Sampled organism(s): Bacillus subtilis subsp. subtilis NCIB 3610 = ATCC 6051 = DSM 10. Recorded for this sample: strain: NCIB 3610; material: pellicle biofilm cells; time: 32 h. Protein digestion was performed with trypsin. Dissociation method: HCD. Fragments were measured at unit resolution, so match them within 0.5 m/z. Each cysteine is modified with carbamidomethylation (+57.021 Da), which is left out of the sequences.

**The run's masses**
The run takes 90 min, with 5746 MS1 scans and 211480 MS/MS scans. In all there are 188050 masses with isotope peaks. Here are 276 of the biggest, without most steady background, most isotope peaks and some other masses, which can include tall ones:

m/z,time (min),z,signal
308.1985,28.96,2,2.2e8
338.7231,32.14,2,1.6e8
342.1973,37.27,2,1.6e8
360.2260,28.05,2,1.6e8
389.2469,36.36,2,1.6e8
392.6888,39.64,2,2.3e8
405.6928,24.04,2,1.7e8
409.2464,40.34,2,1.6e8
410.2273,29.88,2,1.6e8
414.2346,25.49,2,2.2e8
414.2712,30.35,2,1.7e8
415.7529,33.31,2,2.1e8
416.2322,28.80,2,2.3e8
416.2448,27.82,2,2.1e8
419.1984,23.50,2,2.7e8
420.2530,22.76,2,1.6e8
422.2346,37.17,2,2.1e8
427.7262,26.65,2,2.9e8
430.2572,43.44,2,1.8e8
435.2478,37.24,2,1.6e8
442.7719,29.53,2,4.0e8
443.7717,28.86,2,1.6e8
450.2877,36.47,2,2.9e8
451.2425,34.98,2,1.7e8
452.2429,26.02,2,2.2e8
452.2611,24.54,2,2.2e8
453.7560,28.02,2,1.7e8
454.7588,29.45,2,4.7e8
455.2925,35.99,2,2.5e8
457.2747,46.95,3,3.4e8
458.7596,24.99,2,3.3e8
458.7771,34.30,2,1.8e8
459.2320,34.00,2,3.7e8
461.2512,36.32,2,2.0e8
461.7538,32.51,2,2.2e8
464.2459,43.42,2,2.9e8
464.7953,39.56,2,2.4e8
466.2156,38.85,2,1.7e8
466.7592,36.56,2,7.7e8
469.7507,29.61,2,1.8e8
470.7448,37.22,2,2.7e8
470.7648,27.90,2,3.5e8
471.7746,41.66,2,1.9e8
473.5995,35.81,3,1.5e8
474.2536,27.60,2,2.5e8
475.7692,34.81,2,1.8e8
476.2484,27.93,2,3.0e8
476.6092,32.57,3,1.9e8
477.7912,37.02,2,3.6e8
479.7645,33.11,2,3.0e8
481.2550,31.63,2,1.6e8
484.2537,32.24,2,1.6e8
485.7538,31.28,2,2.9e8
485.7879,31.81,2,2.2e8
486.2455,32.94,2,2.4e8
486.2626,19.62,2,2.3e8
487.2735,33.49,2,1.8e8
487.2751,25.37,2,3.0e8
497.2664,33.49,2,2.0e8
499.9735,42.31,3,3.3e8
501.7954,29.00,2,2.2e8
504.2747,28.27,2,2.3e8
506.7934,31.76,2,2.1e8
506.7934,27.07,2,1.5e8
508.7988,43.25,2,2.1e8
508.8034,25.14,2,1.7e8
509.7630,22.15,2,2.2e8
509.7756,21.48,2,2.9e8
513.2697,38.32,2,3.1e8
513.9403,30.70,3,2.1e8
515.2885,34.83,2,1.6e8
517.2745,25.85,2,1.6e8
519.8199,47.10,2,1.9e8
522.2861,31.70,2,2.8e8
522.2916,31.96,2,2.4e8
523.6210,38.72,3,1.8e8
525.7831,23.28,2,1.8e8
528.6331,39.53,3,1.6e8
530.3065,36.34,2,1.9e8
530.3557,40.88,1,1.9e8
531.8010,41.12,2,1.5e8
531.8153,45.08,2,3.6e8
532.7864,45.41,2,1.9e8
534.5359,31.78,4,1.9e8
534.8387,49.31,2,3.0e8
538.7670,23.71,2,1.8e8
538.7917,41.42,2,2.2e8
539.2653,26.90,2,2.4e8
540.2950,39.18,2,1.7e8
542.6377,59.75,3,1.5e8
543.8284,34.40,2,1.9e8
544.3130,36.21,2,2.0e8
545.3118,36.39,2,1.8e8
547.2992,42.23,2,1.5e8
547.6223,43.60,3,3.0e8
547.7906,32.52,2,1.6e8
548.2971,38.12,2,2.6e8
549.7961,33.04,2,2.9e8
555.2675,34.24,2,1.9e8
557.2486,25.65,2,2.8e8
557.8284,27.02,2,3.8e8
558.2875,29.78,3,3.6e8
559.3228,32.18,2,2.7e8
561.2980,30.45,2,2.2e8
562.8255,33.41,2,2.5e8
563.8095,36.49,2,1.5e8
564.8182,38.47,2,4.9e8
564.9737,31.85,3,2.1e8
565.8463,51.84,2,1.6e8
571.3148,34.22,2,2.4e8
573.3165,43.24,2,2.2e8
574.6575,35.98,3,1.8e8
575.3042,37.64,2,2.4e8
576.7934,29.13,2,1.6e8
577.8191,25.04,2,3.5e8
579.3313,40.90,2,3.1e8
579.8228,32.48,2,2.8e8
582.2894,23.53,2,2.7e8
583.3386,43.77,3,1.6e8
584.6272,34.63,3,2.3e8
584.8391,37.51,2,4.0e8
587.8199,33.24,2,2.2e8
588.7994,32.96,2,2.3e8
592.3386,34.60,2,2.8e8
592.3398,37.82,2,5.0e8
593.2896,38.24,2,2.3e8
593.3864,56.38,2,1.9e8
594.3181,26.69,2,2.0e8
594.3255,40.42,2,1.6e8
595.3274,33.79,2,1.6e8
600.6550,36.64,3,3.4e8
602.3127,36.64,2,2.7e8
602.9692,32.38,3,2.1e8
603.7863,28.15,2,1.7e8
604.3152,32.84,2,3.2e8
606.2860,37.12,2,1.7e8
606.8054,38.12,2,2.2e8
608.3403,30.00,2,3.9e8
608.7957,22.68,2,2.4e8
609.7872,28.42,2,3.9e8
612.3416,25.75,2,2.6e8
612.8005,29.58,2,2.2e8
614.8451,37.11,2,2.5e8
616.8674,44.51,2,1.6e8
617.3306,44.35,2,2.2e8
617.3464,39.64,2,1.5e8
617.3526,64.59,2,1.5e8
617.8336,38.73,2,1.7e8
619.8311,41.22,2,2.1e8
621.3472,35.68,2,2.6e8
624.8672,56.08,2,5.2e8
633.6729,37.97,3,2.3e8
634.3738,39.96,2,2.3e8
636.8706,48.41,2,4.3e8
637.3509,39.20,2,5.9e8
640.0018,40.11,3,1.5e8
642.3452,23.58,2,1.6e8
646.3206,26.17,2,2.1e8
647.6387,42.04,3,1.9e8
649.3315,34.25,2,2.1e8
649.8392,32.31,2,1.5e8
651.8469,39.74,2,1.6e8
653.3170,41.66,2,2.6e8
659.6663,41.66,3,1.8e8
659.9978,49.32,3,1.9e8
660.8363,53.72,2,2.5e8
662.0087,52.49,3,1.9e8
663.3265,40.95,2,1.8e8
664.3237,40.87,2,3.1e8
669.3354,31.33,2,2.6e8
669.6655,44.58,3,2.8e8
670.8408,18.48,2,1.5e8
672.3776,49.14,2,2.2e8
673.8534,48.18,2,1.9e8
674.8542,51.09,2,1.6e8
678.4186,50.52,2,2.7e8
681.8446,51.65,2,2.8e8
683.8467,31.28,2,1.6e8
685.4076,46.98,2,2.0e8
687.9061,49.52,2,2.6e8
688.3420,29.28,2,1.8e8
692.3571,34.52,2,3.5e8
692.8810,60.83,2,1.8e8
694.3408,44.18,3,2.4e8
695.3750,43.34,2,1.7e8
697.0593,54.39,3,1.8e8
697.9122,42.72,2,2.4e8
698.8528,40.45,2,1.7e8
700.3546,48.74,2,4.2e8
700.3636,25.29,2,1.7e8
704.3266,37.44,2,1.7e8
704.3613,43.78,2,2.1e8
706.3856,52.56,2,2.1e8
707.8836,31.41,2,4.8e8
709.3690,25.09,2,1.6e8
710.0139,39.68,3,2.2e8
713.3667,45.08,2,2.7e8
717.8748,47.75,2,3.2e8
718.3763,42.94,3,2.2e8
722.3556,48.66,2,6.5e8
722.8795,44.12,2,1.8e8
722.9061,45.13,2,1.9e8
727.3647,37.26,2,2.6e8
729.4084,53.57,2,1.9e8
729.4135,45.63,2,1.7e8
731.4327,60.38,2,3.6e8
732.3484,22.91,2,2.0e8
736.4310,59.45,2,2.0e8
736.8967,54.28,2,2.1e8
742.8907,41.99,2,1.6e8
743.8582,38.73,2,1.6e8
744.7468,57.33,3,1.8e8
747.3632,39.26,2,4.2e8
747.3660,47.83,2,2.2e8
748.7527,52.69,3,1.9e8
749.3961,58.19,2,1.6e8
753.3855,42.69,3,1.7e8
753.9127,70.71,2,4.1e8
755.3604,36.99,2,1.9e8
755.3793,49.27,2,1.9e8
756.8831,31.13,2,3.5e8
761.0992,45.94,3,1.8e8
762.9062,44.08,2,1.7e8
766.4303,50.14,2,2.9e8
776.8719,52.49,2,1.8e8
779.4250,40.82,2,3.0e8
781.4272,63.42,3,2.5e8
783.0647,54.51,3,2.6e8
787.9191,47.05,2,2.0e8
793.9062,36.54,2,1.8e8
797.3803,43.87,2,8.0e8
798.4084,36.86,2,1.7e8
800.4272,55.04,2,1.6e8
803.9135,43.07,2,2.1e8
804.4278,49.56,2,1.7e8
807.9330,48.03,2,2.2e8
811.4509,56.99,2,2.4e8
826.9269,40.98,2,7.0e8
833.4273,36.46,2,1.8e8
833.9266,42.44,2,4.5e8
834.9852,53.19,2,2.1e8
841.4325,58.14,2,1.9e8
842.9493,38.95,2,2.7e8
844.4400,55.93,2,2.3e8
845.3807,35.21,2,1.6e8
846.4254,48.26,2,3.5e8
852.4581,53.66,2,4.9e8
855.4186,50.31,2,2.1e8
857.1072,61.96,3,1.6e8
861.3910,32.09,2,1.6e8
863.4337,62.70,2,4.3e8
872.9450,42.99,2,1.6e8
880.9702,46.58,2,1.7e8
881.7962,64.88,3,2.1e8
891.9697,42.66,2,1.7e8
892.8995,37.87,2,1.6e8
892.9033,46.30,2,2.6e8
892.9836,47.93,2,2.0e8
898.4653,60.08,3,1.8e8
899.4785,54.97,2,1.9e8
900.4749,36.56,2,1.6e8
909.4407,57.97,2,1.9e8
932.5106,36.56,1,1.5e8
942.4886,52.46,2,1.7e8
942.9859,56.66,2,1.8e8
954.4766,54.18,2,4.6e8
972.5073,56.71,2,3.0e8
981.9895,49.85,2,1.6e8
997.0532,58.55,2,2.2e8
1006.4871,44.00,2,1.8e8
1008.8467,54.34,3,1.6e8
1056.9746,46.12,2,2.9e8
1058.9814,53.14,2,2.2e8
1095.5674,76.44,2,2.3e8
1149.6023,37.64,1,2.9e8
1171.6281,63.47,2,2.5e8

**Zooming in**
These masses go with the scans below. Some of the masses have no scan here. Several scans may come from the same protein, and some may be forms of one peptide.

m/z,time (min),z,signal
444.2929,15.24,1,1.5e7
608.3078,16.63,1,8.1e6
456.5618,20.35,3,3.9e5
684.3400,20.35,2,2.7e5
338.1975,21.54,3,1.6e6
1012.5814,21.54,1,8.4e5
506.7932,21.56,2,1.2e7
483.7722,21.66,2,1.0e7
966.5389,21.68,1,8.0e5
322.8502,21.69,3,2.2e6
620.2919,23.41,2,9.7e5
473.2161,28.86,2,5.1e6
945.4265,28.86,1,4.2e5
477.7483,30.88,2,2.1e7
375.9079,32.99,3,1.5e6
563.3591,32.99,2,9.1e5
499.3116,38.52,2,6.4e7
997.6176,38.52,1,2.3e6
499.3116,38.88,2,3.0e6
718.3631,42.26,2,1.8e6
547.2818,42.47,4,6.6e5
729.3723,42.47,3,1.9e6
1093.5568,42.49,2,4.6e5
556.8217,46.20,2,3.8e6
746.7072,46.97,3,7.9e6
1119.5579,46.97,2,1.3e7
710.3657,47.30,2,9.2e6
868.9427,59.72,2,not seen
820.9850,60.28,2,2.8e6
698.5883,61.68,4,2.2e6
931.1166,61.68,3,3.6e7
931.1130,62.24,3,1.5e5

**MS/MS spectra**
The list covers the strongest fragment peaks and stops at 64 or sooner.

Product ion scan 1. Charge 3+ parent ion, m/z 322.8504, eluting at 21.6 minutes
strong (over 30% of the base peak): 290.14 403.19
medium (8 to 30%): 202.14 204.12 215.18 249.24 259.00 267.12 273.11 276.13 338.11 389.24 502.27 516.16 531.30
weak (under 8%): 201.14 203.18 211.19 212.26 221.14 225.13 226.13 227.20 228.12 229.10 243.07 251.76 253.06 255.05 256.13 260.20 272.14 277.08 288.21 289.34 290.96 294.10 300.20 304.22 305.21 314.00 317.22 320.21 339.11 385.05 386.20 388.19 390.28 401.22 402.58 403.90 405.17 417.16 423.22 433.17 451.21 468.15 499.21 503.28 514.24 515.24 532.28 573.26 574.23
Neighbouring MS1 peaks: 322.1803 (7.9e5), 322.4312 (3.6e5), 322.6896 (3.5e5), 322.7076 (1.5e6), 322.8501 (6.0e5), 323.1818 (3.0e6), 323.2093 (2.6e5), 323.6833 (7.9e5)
Likeliest peptide: EHALQALGK 99%
From: Glucose-6-phosphate 3-dehydrogenase (ntdC, O07564)
Peaks accounted for: 204.12 y(2), 317.22 y(3), 516.16 y(5), 259.00 y(5)++, 267.12 b(2), 338.11 b(3), 451.21 b(4), 290.14 b(5)++

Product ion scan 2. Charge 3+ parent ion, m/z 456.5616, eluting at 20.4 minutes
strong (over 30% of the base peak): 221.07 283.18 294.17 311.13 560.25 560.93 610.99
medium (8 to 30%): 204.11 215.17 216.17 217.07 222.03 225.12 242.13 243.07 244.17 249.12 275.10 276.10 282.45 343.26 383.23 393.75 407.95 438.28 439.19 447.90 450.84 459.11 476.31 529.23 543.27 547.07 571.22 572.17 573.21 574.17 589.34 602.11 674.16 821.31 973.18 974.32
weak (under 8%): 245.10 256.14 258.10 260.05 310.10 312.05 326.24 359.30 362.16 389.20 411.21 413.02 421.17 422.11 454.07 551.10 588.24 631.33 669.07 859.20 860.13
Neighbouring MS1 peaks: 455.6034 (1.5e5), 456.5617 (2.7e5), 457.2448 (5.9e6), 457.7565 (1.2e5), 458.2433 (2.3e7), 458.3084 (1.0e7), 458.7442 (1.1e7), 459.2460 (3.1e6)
Likeliest peptide: FTWRDDANSKK 99%
From: Glucose-6-phosphate 3-dehydrogenase (ntdC, O07564)
Peaks accounted for: 275.10 y(2), 362.16 y(3), 476.31 y(4), 389.20 y(7)++, 260.05 y(7)+++, 560.25 y(9)++, 610.99 y(10)++, 249.12 b(2), 821.31 b(6), 411.21 b(6)++, 258.10 y(2)-NH3, 573.21 b(4)-H2O, 221.07 a(2), 450.84 precursor-H2O+++

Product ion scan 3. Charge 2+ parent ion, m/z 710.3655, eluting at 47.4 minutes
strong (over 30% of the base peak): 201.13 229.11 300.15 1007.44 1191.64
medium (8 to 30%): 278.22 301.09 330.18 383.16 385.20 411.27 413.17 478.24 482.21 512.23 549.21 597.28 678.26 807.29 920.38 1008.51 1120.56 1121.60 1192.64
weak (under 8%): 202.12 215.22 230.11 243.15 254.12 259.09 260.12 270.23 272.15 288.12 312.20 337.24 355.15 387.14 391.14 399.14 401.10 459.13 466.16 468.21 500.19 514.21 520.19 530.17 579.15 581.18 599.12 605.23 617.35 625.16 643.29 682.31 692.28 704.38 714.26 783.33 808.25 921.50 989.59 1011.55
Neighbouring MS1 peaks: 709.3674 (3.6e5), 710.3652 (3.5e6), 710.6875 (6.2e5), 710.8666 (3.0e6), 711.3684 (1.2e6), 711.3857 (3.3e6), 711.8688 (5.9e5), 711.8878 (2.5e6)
Likeliest peptide: PMAISLEEASIMK 99%
From: Glucose-6-phosphate 3-dehydrogenase (ntdC, O07564)
Peaks accounted for: 278.22 y(2), 391.14 y(3), 478.24 y(4), 549.21 y(5), 678.26 y(6), 807.29 y(7), 920.38 y(8), 1007.44 y(9), 1120.56 y(10), 1191.64 y(11), 229.11 b(2), 300.15 b(3), 413.17 b(4), 500.19 b(5), 260.12 y(2)-H2O, 482.21 b(5)-H2O, 1011.55 b(10)-H2O, 201.13 a(2), 272.15 a(3), 385.20 a(4), 808.25 y(7) isotope, 921.50 y(8) isotope, 1008.51 y(9) isotope, 1121.60 y(10) isotope, 1192.64 y(11) isotope

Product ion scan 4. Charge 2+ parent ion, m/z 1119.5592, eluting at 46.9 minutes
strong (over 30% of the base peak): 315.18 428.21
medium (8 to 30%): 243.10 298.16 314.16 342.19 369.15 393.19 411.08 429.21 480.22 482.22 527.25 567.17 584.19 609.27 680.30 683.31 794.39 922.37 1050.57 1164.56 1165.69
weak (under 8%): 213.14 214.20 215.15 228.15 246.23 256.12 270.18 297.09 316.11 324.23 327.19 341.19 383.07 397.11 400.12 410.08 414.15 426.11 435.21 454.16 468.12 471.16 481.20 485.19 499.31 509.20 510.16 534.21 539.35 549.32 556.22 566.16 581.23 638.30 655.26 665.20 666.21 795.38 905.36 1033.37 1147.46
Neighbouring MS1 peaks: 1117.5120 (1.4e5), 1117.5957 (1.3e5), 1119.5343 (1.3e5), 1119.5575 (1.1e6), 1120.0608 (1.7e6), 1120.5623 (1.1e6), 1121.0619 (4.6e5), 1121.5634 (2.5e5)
Likeliest peptide: NAELVGVYDINQQNAESFVK 99%
From: Glucose-6-phosphate 3-dehydrogenase (ntdC, O07564)
Peaks accounted for: 246.23 y(2), 393.19 y(3), 480.22 y(4), 609.27 y(5), 680.30 y(6), 794.39 y(7), 922.37 y(8), 1050.57 y(9), 1164.56 y(10), 315.18 b(3), 428.21 b(4), 527.25 b(5), 584.19 b(6), 683.31 b(7), 228.15 y(2)-H2O, 905.36 y(8)-NH3, 1033.37 y(9)-NH3, 1147.46 y(10)-NH3, 297.09 b(3)-H2O, 298.16 b(3)-NH3, 410.08 b(4)-H2O, 411.08 b(4)-NH3, 509.20 b(5)-H2O, 510.16 b(5)-NH3, 566.16 b(6)-H2O, 567.17 b(6)-NH3, 666.21 b(7)-NH3, 400.12 a(4), 499.31 a(5), 556.22 a(6), 655.26 a(7), 429.21 b(4) isotope, 481.20 y(4) isotope, 795.38 y(7) isotope, 1165.69 y(10) isotope

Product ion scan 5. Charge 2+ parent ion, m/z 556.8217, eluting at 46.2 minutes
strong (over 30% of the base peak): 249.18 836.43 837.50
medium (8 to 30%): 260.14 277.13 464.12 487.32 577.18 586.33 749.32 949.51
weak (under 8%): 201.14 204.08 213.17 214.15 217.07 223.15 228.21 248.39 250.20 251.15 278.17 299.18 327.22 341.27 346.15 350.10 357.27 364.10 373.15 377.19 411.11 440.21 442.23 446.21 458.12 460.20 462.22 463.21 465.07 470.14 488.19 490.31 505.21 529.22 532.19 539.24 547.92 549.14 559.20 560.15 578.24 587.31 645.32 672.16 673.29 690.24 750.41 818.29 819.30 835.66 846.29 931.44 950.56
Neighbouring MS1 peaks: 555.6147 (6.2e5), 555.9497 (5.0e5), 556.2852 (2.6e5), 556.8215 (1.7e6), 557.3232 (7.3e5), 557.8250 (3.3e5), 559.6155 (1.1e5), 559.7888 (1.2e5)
Likeliest peptide: YLSYVNILK 99%
From: Glucose-6-phosphate 3-dehydrogenase (ntdC, O07564)
Peaks accounted for: 260.14 y(2), 373.15 y(3), 487.32 y(4), 586.33 y(5), 749.32 y(6), 836.43 y(7), 949.51 y(8), 277.13 b(2), 364.10 b(3), 931.44 y(8)-H2O, 346.15 b(3)-H2O, 249.18 a(2), 488.19 y(4) isotope, 587.31 y(5) isotope, 750.41 y(6) isotope, 837.50 y(7) isotope, 950.56 y(8) isotope

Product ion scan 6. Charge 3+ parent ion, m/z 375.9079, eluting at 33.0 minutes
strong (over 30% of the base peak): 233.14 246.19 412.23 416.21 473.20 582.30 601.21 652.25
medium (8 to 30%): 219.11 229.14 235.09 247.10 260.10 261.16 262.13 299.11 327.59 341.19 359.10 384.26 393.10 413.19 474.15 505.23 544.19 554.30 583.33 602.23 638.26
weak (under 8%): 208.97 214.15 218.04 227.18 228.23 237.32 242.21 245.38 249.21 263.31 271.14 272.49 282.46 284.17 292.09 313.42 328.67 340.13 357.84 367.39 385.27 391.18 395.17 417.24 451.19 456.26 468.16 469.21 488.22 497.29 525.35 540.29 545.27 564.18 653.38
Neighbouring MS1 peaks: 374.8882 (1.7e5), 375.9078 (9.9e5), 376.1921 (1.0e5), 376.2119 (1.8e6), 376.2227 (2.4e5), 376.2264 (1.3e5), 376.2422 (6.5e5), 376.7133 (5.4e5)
Likeliest peptide: KIGIIGAGGIAR 99%
From: Glucose-6-phosphate 3-dehydrogenase (ntdC, O07564)
Peaks accounted for: 246.19 y(2), 359.10 y(3), 416.21 y(4), 473.20 y(5), 544.19 y(6), 601.21 y(7), 299.11 b(3), 412.23 b(4), 525.35 b(5), 582.30 b(6), 327.59 b(7)++, 395.17 b(4)-NH3, 271.14 a(3), 384.26 b(9)++ or a(4), 413.19 b(4) isotope, 417.24 y(4) isotope, 474.15 y(5) isotope, 545.27 y(6) isotope, 583.33 b(6) isotope, 602.23 y(7) isotope

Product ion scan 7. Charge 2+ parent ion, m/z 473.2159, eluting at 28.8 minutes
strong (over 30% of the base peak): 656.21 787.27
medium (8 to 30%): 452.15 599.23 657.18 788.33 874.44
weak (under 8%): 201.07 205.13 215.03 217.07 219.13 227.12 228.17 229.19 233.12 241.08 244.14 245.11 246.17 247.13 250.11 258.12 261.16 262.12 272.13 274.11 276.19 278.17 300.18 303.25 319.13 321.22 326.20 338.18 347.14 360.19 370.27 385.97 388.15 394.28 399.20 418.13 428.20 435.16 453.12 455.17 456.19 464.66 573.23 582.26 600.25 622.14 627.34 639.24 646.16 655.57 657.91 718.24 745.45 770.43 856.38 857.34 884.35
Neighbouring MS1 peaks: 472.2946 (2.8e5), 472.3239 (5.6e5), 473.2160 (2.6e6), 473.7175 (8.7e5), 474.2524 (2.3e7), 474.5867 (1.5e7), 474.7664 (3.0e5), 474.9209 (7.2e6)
Likeliest peptide: ASMGFNYR 99%
From: Glucose-6-phosphate 3-dehydrogenase (ntdC, O07564)
Peaks accounted for: 338.18 y(2), 452.15 y(3), 599.23 y(4), 656.21 y(5), 787.27 y(6), 394.28 y(6)++, 874.44 y(7), 435.16 y(3)-NH3, 639.24 y(5)-NH3, 856.38 y(7)-H2O, 272.13 b(3)-H2O, 319.13 a(4), 453.12 y(3) isotope, 600.25 y(4) isotope, 657.18 y(5) isotope, 788.33 y(6) isotope

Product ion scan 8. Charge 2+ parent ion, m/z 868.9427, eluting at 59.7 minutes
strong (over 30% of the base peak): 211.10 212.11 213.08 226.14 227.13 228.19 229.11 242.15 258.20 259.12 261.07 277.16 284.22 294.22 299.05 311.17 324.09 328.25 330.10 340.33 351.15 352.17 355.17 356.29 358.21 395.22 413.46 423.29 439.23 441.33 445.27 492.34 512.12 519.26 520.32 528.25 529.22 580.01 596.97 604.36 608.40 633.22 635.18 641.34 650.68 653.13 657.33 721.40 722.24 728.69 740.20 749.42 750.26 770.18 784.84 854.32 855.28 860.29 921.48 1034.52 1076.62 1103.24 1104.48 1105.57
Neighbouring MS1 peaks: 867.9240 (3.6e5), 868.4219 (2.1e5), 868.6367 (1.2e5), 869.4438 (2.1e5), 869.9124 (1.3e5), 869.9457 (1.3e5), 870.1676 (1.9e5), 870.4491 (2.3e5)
Likeliest peptide: (-17.03)-QVLVDDYAEIYGQLK 90%
From: Glucose-6-phosphate 3-dehydrogenase (ntdC, O07564)
Peaks accounted for: 445.27 y(4), 608.40 y(5), 721.40 y(6), 921.48 y(8), 211.10 b(2), 324.09 b(3), 423.29 b(4), 242.15 y(2)-H2O, 520.32 b(5)-H2O, 860.29 precursor-H2O++

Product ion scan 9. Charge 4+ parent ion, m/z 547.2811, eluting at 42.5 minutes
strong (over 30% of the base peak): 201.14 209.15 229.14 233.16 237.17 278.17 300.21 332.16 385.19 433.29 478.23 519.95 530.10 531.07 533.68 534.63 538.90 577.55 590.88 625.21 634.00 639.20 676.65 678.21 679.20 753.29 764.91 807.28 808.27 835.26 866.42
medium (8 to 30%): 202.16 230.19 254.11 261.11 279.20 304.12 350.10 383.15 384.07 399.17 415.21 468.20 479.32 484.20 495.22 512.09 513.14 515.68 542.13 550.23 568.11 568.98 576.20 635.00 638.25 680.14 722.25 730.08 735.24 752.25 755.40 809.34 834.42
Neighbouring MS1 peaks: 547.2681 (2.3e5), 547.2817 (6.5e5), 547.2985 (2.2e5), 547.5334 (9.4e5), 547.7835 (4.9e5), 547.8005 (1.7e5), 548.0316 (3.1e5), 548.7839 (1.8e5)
Against scan 3, the neutral mass is about 766.38 Da heavier. Recurring here: scan 3's y(2), y(4), y(6) and y(7).
Likeliest peptide: HVLCEKPMAISLEEASIMK 99%
From: Glucose-6-phosphate 3-dehydrogenase (ntdC, O07564)
Peaks accounted for: 278.17 y(2), 478.23 y(4), 678.21 y(6), 807.28 y(7), 237.17 b(2), 350.10 b(3), 639.20 b(5), 533.68 b(9)++, 634.00 b(11)++, 261.11 y(2)-NH3, 209.15 a(2)

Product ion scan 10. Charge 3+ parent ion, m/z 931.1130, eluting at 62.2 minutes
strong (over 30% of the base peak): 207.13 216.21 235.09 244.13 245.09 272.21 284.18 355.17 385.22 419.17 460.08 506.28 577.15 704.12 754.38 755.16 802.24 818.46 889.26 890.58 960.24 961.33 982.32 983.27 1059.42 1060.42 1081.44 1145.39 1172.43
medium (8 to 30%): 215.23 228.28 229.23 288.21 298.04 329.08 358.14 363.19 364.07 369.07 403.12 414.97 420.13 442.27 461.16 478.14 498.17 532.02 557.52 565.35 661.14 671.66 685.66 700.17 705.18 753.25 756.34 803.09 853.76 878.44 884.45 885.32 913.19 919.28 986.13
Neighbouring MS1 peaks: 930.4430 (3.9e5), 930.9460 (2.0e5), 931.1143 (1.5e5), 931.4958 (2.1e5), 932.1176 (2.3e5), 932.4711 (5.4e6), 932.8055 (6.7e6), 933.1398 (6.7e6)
Likeliest peptide: SFENVDELIDASEGLIVASPNFCHK 99%
From: Glucose-6-phosphate 3-dehydrogenase (ntdC, O07564)
Peaks accounted for: 284.18 y(2), 705.18 y(5), 802.24 y(6), 889.26 y(7), 960.24 y(8), 1059.42 y(9), 1172.43 y(10), 671.66 y(12)++, 986.13 y(18)++, 235.09 b(2), 364.07 b(3), 478.14 b(4), 577.15 b(5), 661.14 b(12)++, 460.08 b(4)-H2O, 1145.39 b(10)-NH3, 803.09 y(6) isotope, 961.33 y(8) isotope, 1060.42 y(9) isotope

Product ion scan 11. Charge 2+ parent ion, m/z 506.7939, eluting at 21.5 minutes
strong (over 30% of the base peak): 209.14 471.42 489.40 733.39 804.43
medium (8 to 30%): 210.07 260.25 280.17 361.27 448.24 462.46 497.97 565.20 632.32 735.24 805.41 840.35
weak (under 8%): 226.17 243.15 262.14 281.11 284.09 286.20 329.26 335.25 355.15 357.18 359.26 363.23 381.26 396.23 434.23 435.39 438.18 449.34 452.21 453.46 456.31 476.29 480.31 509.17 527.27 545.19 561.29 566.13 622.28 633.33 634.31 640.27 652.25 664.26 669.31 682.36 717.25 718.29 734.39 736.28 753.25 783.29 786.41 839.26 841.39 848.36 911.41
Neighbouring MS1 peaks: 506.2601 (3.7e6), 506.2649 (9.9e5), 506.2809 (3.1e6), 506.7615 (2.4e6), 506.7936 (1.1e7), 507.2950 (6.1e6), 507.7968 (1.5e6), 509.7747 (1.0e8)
Likeliest peptide: AHATALSTIK 99%
From: Glucose-6-phosphate 3-dehydrogenase (ntdC, O07564)
Peaks accounted for: 260.25 y(2), 361.27 y(3), 448.24 y(4), 561.29 y(5), 632.32 y(6), 733.39 y(7), 804.43 y(8), 471.42 y(9)++, 209.14 b(2), 280.17 b(3), 381.26 b(4), 452.21 b(5), 565.20 b(6), 652.25 b(7), 753.25 b(8), 243.15 y(2)-NH3, 786.41 y(8)-H2O, 462.46 y(9)-H2O++, 262.14 b(3)-H2O, 363.23 b(4)-H2O, 634.31 b(7)-H2O, 735.24 b(8)-H2O, 848.36 b(9)-H2O, 497.97 precursor-H2O++, 449.34 y(4) isotope, 566.13 b(6) isotope, 633.33 y(6) isotope, 734.39 y(7) isotope, 736.28 b(8)-H2O isotope, 805.41 y(8) isotope

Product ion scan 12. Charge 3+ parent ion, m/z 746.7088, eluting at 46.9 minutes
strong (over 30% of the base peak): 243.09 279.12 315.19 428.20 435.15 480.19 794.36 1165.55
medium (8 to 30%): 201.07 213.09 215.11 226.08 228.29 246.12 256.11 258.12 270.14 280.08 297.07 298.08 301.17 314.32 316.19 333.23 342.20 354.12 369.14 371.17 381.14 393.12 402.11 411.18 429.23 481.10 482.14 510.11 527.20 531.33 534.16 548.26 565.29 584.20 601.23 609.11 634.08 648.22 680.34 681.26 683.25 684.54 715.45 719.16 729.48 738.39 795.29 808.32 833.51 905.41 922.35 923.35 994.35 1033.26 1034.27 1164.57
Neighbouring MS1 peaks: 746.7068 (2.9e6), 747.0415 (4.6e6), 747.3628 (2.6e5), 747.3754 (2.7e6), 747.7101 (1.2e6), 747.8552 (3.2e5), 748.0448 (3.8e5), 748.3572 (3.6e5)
Same neutral mass as scan 4, in a different charge state and at about the same time. Shared peaks include scan 4's y(2), y(3), y(4), y(5), y(6), y(7), y(8) and y(10).
Likeliest peptide: NAELVGVYDINQQNAESFVK 99%
From: Glucose-6-phosphate 3-dehydrogenase (ntdC, O07564)
Peaks accounted for: 246.12 y(2), 393.12 y(3), 480.19 y(4), 609.11 y(5), 680.34 y(6), 794.36 y(7), 922.35 y(8), 1164.57 y(10), 315.19 b(3), 428.20 b(4), 527.20 b(5), 584.20 b(6), 683.25 b(7), 905.41 y(8)-NH3, 297.07 b(3)-H2O, 298.08 b(3)-NH3, 429.23 b(4) isotope, 481.10 y(4) isotope, 681.26 y(6) isotope, 795.29 y(7) isotope

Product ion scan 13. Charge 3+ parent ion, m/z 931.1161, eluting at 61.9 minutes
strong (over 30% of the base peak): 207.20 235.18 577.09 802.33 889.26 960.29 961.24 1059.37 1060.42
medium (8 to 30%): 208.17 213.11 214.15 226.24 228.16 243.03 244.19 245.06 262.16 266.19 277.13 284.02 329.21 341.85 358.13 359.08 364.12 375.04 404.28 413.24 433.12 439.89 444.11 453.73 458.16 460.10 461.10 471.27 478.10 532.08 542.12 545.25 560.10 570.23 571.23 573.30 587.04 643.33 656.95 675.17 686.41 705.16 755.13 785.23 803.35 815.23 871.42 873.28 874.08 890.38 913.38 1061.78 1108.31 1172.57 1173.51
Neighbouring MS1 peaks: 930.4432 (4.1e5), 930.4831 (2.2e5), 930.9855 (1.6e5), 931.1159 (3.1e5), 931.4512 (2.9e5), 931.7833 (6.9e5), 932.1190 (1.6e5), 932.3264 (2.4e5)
Same precursor as scan 10 and at about the same time. Recurring here: scan 10's b(5), y(2), y(5), y(6), y(7), y(8), y(9) and y(10).
Likeliest peptide: SFENVDELIDASEGLIVASPNFCHK 99%
From: Glucose-6-phosphate 3-dehydrogenase (ntdC, O07564)
Peaks accounted for: 284.02 y(2), 444.11 y(3), 705.16 y(5), 802.33 y(6), 889.26 y(7), 960.29 y(8), 1059.37 y(9), 1172.57 y(10), 643.33 y(11)++, 815.23 y(15)++, 873.28 y(16)++, 235.18 b(2), 364.12 b(3), 478.10 b(4), 577.09 b(5), 785.23 y(6)-NH3, 460.10 b(4)-H2O, 560.10 b(5)-NH3, 675.17 b(6)-NH3, 803.35 y(6) isotope, 890.38 y(7) isotope, 961.24 y(8) isotope, 1060.42 y(9) isotope

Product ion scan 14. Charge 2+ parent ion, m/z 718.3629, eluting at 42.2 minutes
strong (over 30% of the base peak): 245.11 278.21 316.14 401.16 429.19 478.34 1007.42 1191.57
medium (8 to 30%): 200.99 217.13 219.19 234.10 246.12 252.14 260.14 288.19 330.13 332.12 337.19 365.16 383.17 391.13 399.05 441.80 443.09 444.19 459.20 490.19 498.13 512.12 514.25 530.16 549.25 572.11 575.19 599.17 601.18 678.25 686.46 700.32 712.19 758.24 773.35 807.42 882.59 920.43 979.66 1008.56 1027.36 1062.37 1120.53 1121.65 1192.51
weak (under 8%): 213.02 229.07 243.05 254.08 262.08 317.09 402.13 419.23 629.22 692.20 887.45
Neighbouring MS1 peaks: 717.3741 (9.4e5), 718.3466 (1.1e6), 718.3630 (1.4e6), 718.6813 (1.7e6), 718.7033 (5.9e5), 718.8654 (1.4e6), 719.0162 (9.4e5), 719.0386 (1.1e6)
Compared with scan 3, this peptide measures about 15.99 Da heavier. The peaks in common include scan 3's y(4), y(5), y(6), y(7), y(8), y(9), y(10) and y(11). Shifted by that mass: that scan's b(2) to 245.11, b(3) to 316.14, b(4) to 429.19.
Likeliest peptide: PM(+15.99)AISLEEASIMK 99%
From: Glucose-6-phosphate 3-dehydrogenase (ntdC, O07564)
Peaks accounted for: 278.21 y(2), 391.13 y(3), 478.34 y(4), 549.25 y(5), 678.25 y(6), 807.42 y(7), 920.43 y(8), 1007.42 y(9), 1120.53 y(10), 1191.57 y(11), 245.11 b(2), 316.14 b(3), 429.19 b(4), 629.22 b(6), 758.24 b(7), 887.45 b(8), 260.14 y(2)-H2O, 498.13 b(5)-H2O, 1027.36 b(10)-H2O, 217.13 a(2), 288.19 a(3), 401.16 a(4), 1008.56 y(9) isotope, 1121.65 y(10) isotope, 1192.51 y(11) isotope

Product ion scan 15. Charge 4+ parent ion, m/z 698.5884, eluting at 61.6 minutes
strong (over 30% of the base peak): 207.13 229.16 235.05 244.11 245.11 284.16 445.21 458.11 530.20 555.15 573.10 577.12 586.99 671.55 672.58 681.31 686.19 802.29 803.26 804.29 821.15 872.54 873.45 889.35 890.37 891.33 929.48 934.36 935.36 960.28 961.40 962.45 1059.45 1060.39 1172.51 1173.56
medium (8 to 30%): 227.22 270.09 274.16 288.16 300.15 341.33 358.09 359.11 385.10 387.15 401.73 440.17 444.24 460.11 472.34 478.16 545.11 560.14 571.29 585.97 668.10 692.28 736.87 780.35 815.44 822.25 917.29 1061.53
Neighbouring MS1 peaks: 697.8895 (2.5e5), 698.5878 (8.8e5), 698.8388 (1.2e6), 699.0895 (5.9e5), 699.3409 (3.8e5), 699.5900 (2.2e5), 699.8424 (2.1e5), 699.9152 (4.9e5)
The same neutral mass as scan 13, at another charge and at about the same time. The peaks in common include scan 13's y(2), y(3), y(6), y(7), y(8), y(9), y(10) and y(15)++.
Likeliest peptide: SFENVDELIDASEGLIVASPNFCHK 99%
From: Glucose-6-phosphate 3-dehydrogenase (ntdC, O07564)
Peaks accounted for: 284.16 y(2), 444.24 y(3), 802.29 y(6), 401.73 y(6)++, 889.35 y(7), 960.28 y(8), 1059.45 y(9), 530.20 y(9)++, 1172.51 y(10), 736.87 y(13)++, 780.35 y(14)++, 815.44 y(15)++, 929.48 y(17)++, 235.05 b(2), 478.16 b(4), 577.12 b(5), 692.28 b(6), 821.15 b(7), 934.36 b(8), 460.11 b(4)-H2O, 560.14 b(5)-NH3, 917.29 b(8)-NH3, 207.13 a(2), 822.25 b(7) isotope, 890.37 y(7) isotope, 935.36 b(8) isotope, 961.40 y(8) isotope

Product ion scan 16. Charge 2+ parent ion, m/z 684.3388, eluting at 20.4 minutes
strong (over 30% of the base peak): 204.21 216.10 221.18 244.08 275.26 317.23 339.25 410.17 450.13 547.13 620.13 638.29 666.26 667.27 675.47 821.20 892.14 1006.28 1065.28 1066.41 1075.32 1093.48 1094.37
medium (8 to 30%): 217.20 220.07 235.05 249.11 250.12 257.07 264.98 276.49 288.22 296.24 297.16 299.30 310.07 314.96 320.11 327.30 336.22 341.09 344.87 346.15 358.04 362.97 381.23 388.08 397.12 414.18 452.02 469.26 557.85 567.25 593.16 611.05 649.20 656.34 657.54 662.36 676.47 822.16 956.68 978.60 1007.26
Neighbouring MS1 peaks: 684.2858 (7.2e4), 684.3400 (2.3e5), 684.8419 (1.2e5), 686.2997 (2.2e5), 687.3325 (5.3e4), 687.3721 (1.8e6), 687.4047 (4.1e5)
Same neutral mass as scan 2, in a different charge state and at about the same time. Recurring here: scan 2's b(2), b(6) and y(2).
Likeliest peptide: FTWRDDANSKK 99%
From: Glucose-6-phosphate 3-dehydrogenase (ntdC, O07564)
Peaks accounted for: 275.26 y(2), 547.13 y(5), 662.36 y(6), 249.11 b(2), 821.20 b(6), 892.14 b(7), 1006.28 b(8), 1093.48 b(9), 257.07 y(2)-H2O, 1075.32 b(9)-H2O, 221.18 a(2), 675.47 precursor-H2O++, 822.16 b(6) isotope, 1007.26 b(8) isotope, 1094.37 b(9) isotope

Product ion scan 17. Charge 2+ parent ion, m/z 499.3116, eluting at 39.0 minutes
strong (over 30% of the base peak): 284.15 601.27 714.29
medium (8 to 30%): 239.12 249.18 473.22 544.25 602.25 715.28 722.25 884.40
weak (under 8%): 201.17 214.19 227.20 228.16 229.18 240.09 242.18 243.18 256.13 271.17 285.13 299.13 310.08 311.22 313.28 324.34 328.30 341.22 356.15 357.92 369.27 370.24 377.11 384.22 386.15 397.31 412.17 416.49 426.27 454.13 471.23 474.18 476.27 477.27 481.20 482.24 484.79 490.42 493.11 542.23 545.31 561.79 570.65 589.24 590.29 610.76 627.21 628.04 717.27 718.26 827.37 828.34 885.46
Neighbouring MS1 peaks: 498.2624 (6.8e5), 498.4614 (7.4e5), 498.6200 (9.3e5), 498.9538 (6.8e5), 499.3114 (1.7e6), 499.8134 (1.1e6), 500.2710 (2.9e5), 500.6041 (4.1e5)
Relative to scan 6, this peptide measures about 128.09 Da lighter. Recurring here: that scan's y(5), y(6) and y(7). Shifted by that mass: that scan's b(4) to 284.15 (b(3) here), b(5) to 397.31 (b(4) here).
Likeliest peptide: IGIIGAGGIAR 99%
From: Glucose-6-phosphate 3-dehydrogenase (ntdC, O07564)
Peaks accounted for: 473.22 y(5), 544.25 y(6), 601.27 y(7), 714.29 y(8), 827.37 y(9), 884.40 y(10), 284.15 b(3), 397.31 b(4), 256.13 a(3), 369.27 a(4), 426.27 a(5), 474.18 y(5) isotope, 545.31 y(6) isotope, 602.25 y(7) isotope, 715.28 y(8) isotope, 828.34 y(9) isotope, 885.46 y(10) isotope

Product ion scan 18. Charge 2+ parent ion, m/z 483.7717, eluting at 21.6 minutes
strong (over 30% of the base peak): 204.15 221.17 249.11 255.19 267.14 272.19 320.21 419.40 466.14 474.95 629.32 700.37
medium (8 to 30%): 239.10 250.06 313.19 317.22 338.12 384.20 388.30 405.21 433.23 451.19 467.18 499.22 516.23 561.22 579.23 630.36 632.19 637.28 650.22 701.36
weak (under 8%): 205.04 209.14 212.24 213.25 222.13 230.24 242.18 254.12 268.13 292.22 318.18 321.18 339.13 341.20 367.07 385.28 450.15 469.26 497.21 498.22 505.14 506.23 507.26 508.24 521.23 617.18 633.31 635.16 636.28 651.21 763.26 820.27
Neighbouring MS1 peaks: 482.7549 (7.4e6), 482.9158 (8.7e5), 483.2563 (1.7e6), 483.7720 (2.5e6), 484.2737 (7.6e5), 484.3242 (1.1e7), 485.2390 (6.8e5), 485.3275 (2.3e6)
Same neutral mass as scan 1, in a different charge state and at about the same time. Shared peaks include scan 1's b(2), b(3), b(4), y(2), y(3) and y(5).
Likeliest peptide: EHALQALGK 99%
From: Glucose-6-phosphate 3-dehydrogenase (ntdC, O07564)
Peaks accounted for: 204.15 y(2), 317.22 y(3), 388.30 y(4), 516.23 y(5), 629.32 y(6), 700.37 y(7), 419.40 y(8)++, 267.14 b(2), 338.12 b(3), 451.19 b(4), 579.23 b(5), 650.22 b(6), 763.26 b(7), 499.22 y(5)-NH3, 249.11 b(2)-H2O, 320.21 b(3)-H2O, 433.23 b(4)-H2O, 561.22 b(5)-H2O, 632.19 b(6)-H2O, 239.10 a(2), 474.95 precursor-H2O++, 630.36 y(6) isotope, 651.21 b(6) isotope, 701.36 y(7) isotope

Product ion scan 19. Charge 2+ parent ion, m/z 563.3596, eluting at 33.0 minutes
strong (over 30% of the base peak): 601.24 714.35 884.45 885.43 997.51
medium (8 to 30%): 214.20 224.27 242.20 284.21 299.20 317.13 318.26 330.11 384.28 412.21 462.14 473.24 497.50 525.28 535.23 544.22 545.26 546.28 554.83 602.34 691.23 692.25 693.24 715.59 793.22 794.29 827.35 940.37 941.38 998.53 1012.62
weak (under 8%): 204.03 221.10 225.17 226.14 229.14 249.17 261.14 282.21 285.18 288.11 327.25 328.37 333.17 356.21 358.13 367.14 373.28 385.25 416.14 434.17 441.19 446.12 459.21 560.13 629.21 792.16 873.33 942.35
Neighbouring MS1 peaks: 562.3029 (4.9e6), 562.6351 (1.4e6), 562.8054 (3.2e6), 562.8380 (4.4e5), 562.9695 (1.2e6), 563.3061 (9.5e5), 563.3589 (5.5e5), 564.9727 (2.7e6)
The same neutral mass as scan 6, at another charge and at about the same time. The peaks in common include scan 6's b(3), b(4), b(5), y(4), y(5), y(6) and y(7).
Likeliest peptide: KIGIIGAGGIAR 99%
From: Glucose-6-phosphate 3-dehydrogenase (ntdC, O07564)
Peaks accounted for: 416.14 y(4), 473.24 y(5), 544.22 y(6), 601.24 y(7), 714.35 y(8), 827.35 y(9), 884.45 y(10), 997.51 y(11), 242.20 b(2), 299.20 b(3), 412.21 b(4), 525.28 b(5), 229.14 y(2)-NH3, 282.21 b(3)-NH3, 214.20 a(2), 384.28 a(4) or b(9)++, 602.34 y(7) isotope, 885.43 y(10) isotope, 998.53 y(11) isotope

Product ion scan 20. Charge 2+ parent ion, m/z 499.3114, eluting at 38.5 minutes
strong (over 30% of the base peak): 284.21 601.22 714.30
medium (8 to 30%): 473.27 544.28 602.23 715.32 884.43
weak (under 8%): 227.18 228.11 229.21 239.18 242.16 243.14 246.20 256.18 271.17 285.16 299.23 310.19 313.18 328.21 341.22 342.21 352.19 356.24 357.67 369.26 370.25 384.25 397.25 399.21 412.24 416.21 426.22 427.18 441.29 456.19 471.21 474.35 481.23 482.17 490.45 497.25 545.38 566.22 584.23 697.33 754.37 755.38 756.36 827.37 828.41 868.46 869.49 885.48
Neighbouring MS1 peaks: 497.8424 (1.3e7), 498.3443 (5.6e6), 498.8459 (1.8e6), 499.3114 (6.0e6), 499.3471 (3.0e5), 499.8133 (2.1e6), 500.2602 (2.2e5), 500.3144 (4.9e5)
The same precursor as scan 17. Recurring here: scan 17's b(3), b(4), y(5), y(6), y(7), y(8), y(9) and y(10).
Likeliest peptide: IGIIGAGGIAR 99%
From: Glucose-6-phosphate 3-dehydrogenase (ntdC, O07564)
Peaks accounted for: 416.21 y(4), 473.27 y(5), 544.28 y(6), 601.22 y(7), 714.30 y(8), 357.67 y(8)++, 827.37 y(9), 884.43 y(10), 284.21 b(3), 397.25 b(4), 341.22 y(3)-H2O, 369.26 a(4), 490.45 precursor-H2O++, 474.35 y(5) isotope, 545.38 y(6) isotope, 602.23 y(7) isotope, 715.32 y(8) isotope, 828.41 y(9) isotope, 885.48 y(10) isotope

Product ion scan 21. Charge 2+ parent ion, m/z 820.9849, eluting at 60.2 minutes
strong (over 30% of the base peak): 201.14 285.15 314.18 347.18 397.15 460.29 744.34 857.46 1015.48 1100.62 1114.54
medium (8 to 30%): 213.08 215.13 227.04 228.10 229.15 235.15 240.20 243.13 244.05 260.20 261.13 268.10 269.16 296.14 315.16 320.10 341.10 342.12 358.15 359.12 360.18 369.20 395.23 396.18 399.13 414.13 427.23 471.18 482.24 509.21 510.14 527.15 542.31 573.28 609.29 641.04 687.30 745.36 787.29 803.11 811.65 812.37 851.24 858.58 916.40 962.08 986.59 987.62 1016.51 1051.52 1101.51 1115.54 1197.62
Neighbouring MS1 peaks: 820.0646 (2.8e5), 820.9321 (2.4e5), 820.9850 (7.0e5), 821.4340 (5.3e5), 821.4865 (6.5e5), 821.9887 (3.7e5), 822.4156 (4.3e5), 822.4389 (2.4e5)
Likeliest peptide: SLIINNELGNILSIK 99%
From: Glucose-6-phosphate 3-dehydrogenase (ntdC, O07564)
Peaks accounted for: 260.20 y(2), 347.18 y(3), 460.29 y(4), 573.28 y(5), 687.30 y(6), 744.34 y(7), 857.46 y(8), 986.59 y(9), 1100.62 y(10), 201.14 b(2), 314.18 b(3), 427.23 b(4), 243.13 y(2)-NH3, 1197.62 y(11)-NH3, 296.14 b(3)-H2O, 1051.52 b(10)-NH3, 745.36 y(7) isotope, 858.58 y(8) isotope, 987.62 y(9) isotope, 1101.51 y(10) isotope

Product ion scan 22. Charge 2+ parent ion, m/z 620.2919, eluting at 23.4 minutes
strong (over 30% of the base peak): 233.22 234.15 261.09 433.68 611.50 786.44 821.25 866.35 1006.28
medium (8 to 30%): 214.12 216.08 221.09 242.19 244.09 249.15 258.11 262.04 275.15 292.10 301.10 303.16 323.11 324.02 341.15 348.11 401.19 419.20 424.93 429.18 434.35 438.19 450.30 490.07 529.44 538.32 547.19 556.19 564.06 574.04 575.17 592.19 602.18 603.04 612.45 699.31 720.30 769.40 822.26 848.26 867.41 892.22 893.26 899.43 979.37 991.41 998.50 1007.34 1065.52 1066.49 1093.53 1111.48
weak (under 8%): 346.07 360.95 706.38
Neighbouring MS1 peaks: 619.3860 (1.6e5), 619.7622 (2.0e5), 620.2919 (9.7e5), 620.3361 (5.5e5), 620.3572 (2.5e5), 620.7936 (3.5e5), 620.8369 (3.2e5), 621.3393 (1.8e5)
Against scan 2, the neutral mass is about 128.09 Da lighter. Shared peaks include that scan's b(2) and b(6). Moved by the same mass: scan 2's y(4) to 348.11 (y(3) here).
Likeliest peptide: FTWRDDANSK 99%
From: Glucose-6-phosphate 3-dehydrogenase (ntdC, O07564)
Peaks accounted for: 348.11 y(3), 419.20 y(4), 991.41 y(8), 249.15 b(2), 706.38 b(5), 821.25 b(6), 892.22 b(7), 1006.28 b(8), 1093.53 b(9), 216.08 y(2)-H2O, 401.19 y(4)-H2O, 574.04 b(4)-NH3, 221.09 a(2), 611.50 precursor-H2O++, 822.26 b(6) isotope, 893.26 b(7) isotope, 1007.34 b(8) isotope

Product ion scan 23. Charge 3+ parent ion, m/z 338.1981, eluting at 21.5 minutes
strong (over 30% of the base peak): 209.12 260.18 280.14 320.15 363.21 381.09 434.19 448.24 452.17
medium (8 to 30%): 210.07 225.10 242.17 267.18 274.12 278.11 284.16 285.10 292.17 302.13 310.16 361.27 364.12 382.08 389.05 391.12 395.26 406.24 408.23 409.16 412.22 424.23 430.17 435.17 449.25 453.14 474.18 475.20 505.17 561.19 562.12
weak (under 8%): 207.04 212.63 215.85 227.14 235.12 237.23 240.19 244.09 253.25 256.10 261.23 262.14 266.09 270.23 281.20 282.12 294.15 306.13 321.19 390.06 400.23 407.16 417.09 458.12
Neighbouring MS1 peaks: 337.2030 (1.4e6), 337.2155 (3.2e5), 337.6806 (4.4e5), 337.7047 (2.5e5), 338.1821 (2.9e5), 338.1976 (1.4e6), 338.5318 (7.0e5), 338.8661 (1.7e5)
The same neutral mass as scan 11, at another charge and at about the same time. Shared peaks include scan 11's b(2), b(3), b(4), b(5), y(2), y(3) and y(4).
Likeliest peptide: AHATALSTIK 99%
From: Glucose-6-phosphate 3-dehydrogenase (ntdC, O07564)
Peaks accounted for: 260.18 y(2), 361.27 y(3), 448.24 y(4), 209.12 b(2), 280.14 b(3), 381.09 b(4), 452.17 b(5), 242.17 y(2)-H2O, 262.14 b(3)-H2O, 434.19 b(9)++ or b(5)-H2O, 382.08 b(4) isotope, 449.25 y(4) isotope, 453.14 b(5) isotope

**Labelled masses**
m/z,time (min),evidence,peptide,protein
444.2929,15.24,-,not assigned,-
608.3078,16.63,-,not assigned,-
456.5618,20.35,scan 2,FTWRDDANSKK,ntdC
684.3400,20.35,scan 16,FTWRDDANSKK,ntdC
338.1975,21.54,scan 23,AHATALSTIK,ntdC
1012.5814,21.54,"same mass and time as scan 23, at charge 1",AHATALSTIK,ntdC
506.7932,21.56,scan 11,AHATALSTIK,ntdC
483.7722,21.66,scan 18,EHALQALGK,ntdC
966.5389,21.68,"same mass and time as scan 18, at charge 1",EHALQALGK,ntdC
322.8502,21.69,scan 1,EHALQALGK,ntdC
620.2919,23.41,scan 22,FTWRDDANSK,ntdC
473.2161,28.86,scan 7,ASMGFNYR,ntdC
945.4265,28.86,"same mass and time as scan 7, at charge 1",ASMGFNYR,ntdC
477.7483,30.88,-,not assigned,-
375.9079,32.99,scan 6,KIGIIGAGGIAR,ntdC
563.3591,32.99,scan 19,KIGIIGAGGIAR,ntdC
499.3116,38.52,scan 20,IGIIGAGGIAR,ntdC
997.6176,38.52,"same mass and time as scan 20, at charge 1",IGIIGAGGIAR,ntdC
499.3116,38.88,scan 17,IGIIGAGGIAR,ntdC
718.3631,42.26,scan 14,PM(+15.99)AISLEEASIMK,ntdC
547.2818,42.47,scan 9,HVLCEKPMAISLEEASIMK,ntdC
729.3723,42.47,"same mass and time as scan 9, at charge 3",HVLCEKPMAISLEEASIMK,ntdC
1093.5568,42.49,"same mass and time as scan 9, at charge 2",HVLCEKPMAISLEEASIMK,ntdC
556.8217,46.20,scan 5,YLSYVNILK,ntdC
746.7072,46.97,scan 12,NAELVGVYDINQQNAESFVK,ntdC
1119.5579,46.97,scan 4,NAELVGVYDINQQNAESFVK,ntdC
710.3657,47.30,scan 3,PMAISLEEASIMK,ntdC
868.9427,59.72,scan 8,(-17.03)-QVLVDDYAEIYGQLK,ntdC
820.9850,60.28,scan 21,SLIINNELGNILSIK,ntdC
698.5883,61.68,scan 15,SFENVDELIDASEGLIVASPNFCHK,ntdC
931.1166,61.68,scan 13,SFENVDELIDASEGLIVASPNFCHK,ntdC
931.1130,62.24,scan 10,SFENVDELIDASEGLIVASPNFCHK,ntdC

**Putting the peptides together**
- Scans 1, 2, 3, 4, 5, 6, 7, 8, 9, 10, 11, 12, 13, 14, 15, 16, 17, 18, 19, 20, 21, 22 and 23: 14 peptides of Glucose-6-phosphate 3-dehydrogenase (ntdC, O07564). These scans cover residues 3-44, 50-83, 86-104, 114-145, 159-169 and 213-227 of its 350 residues.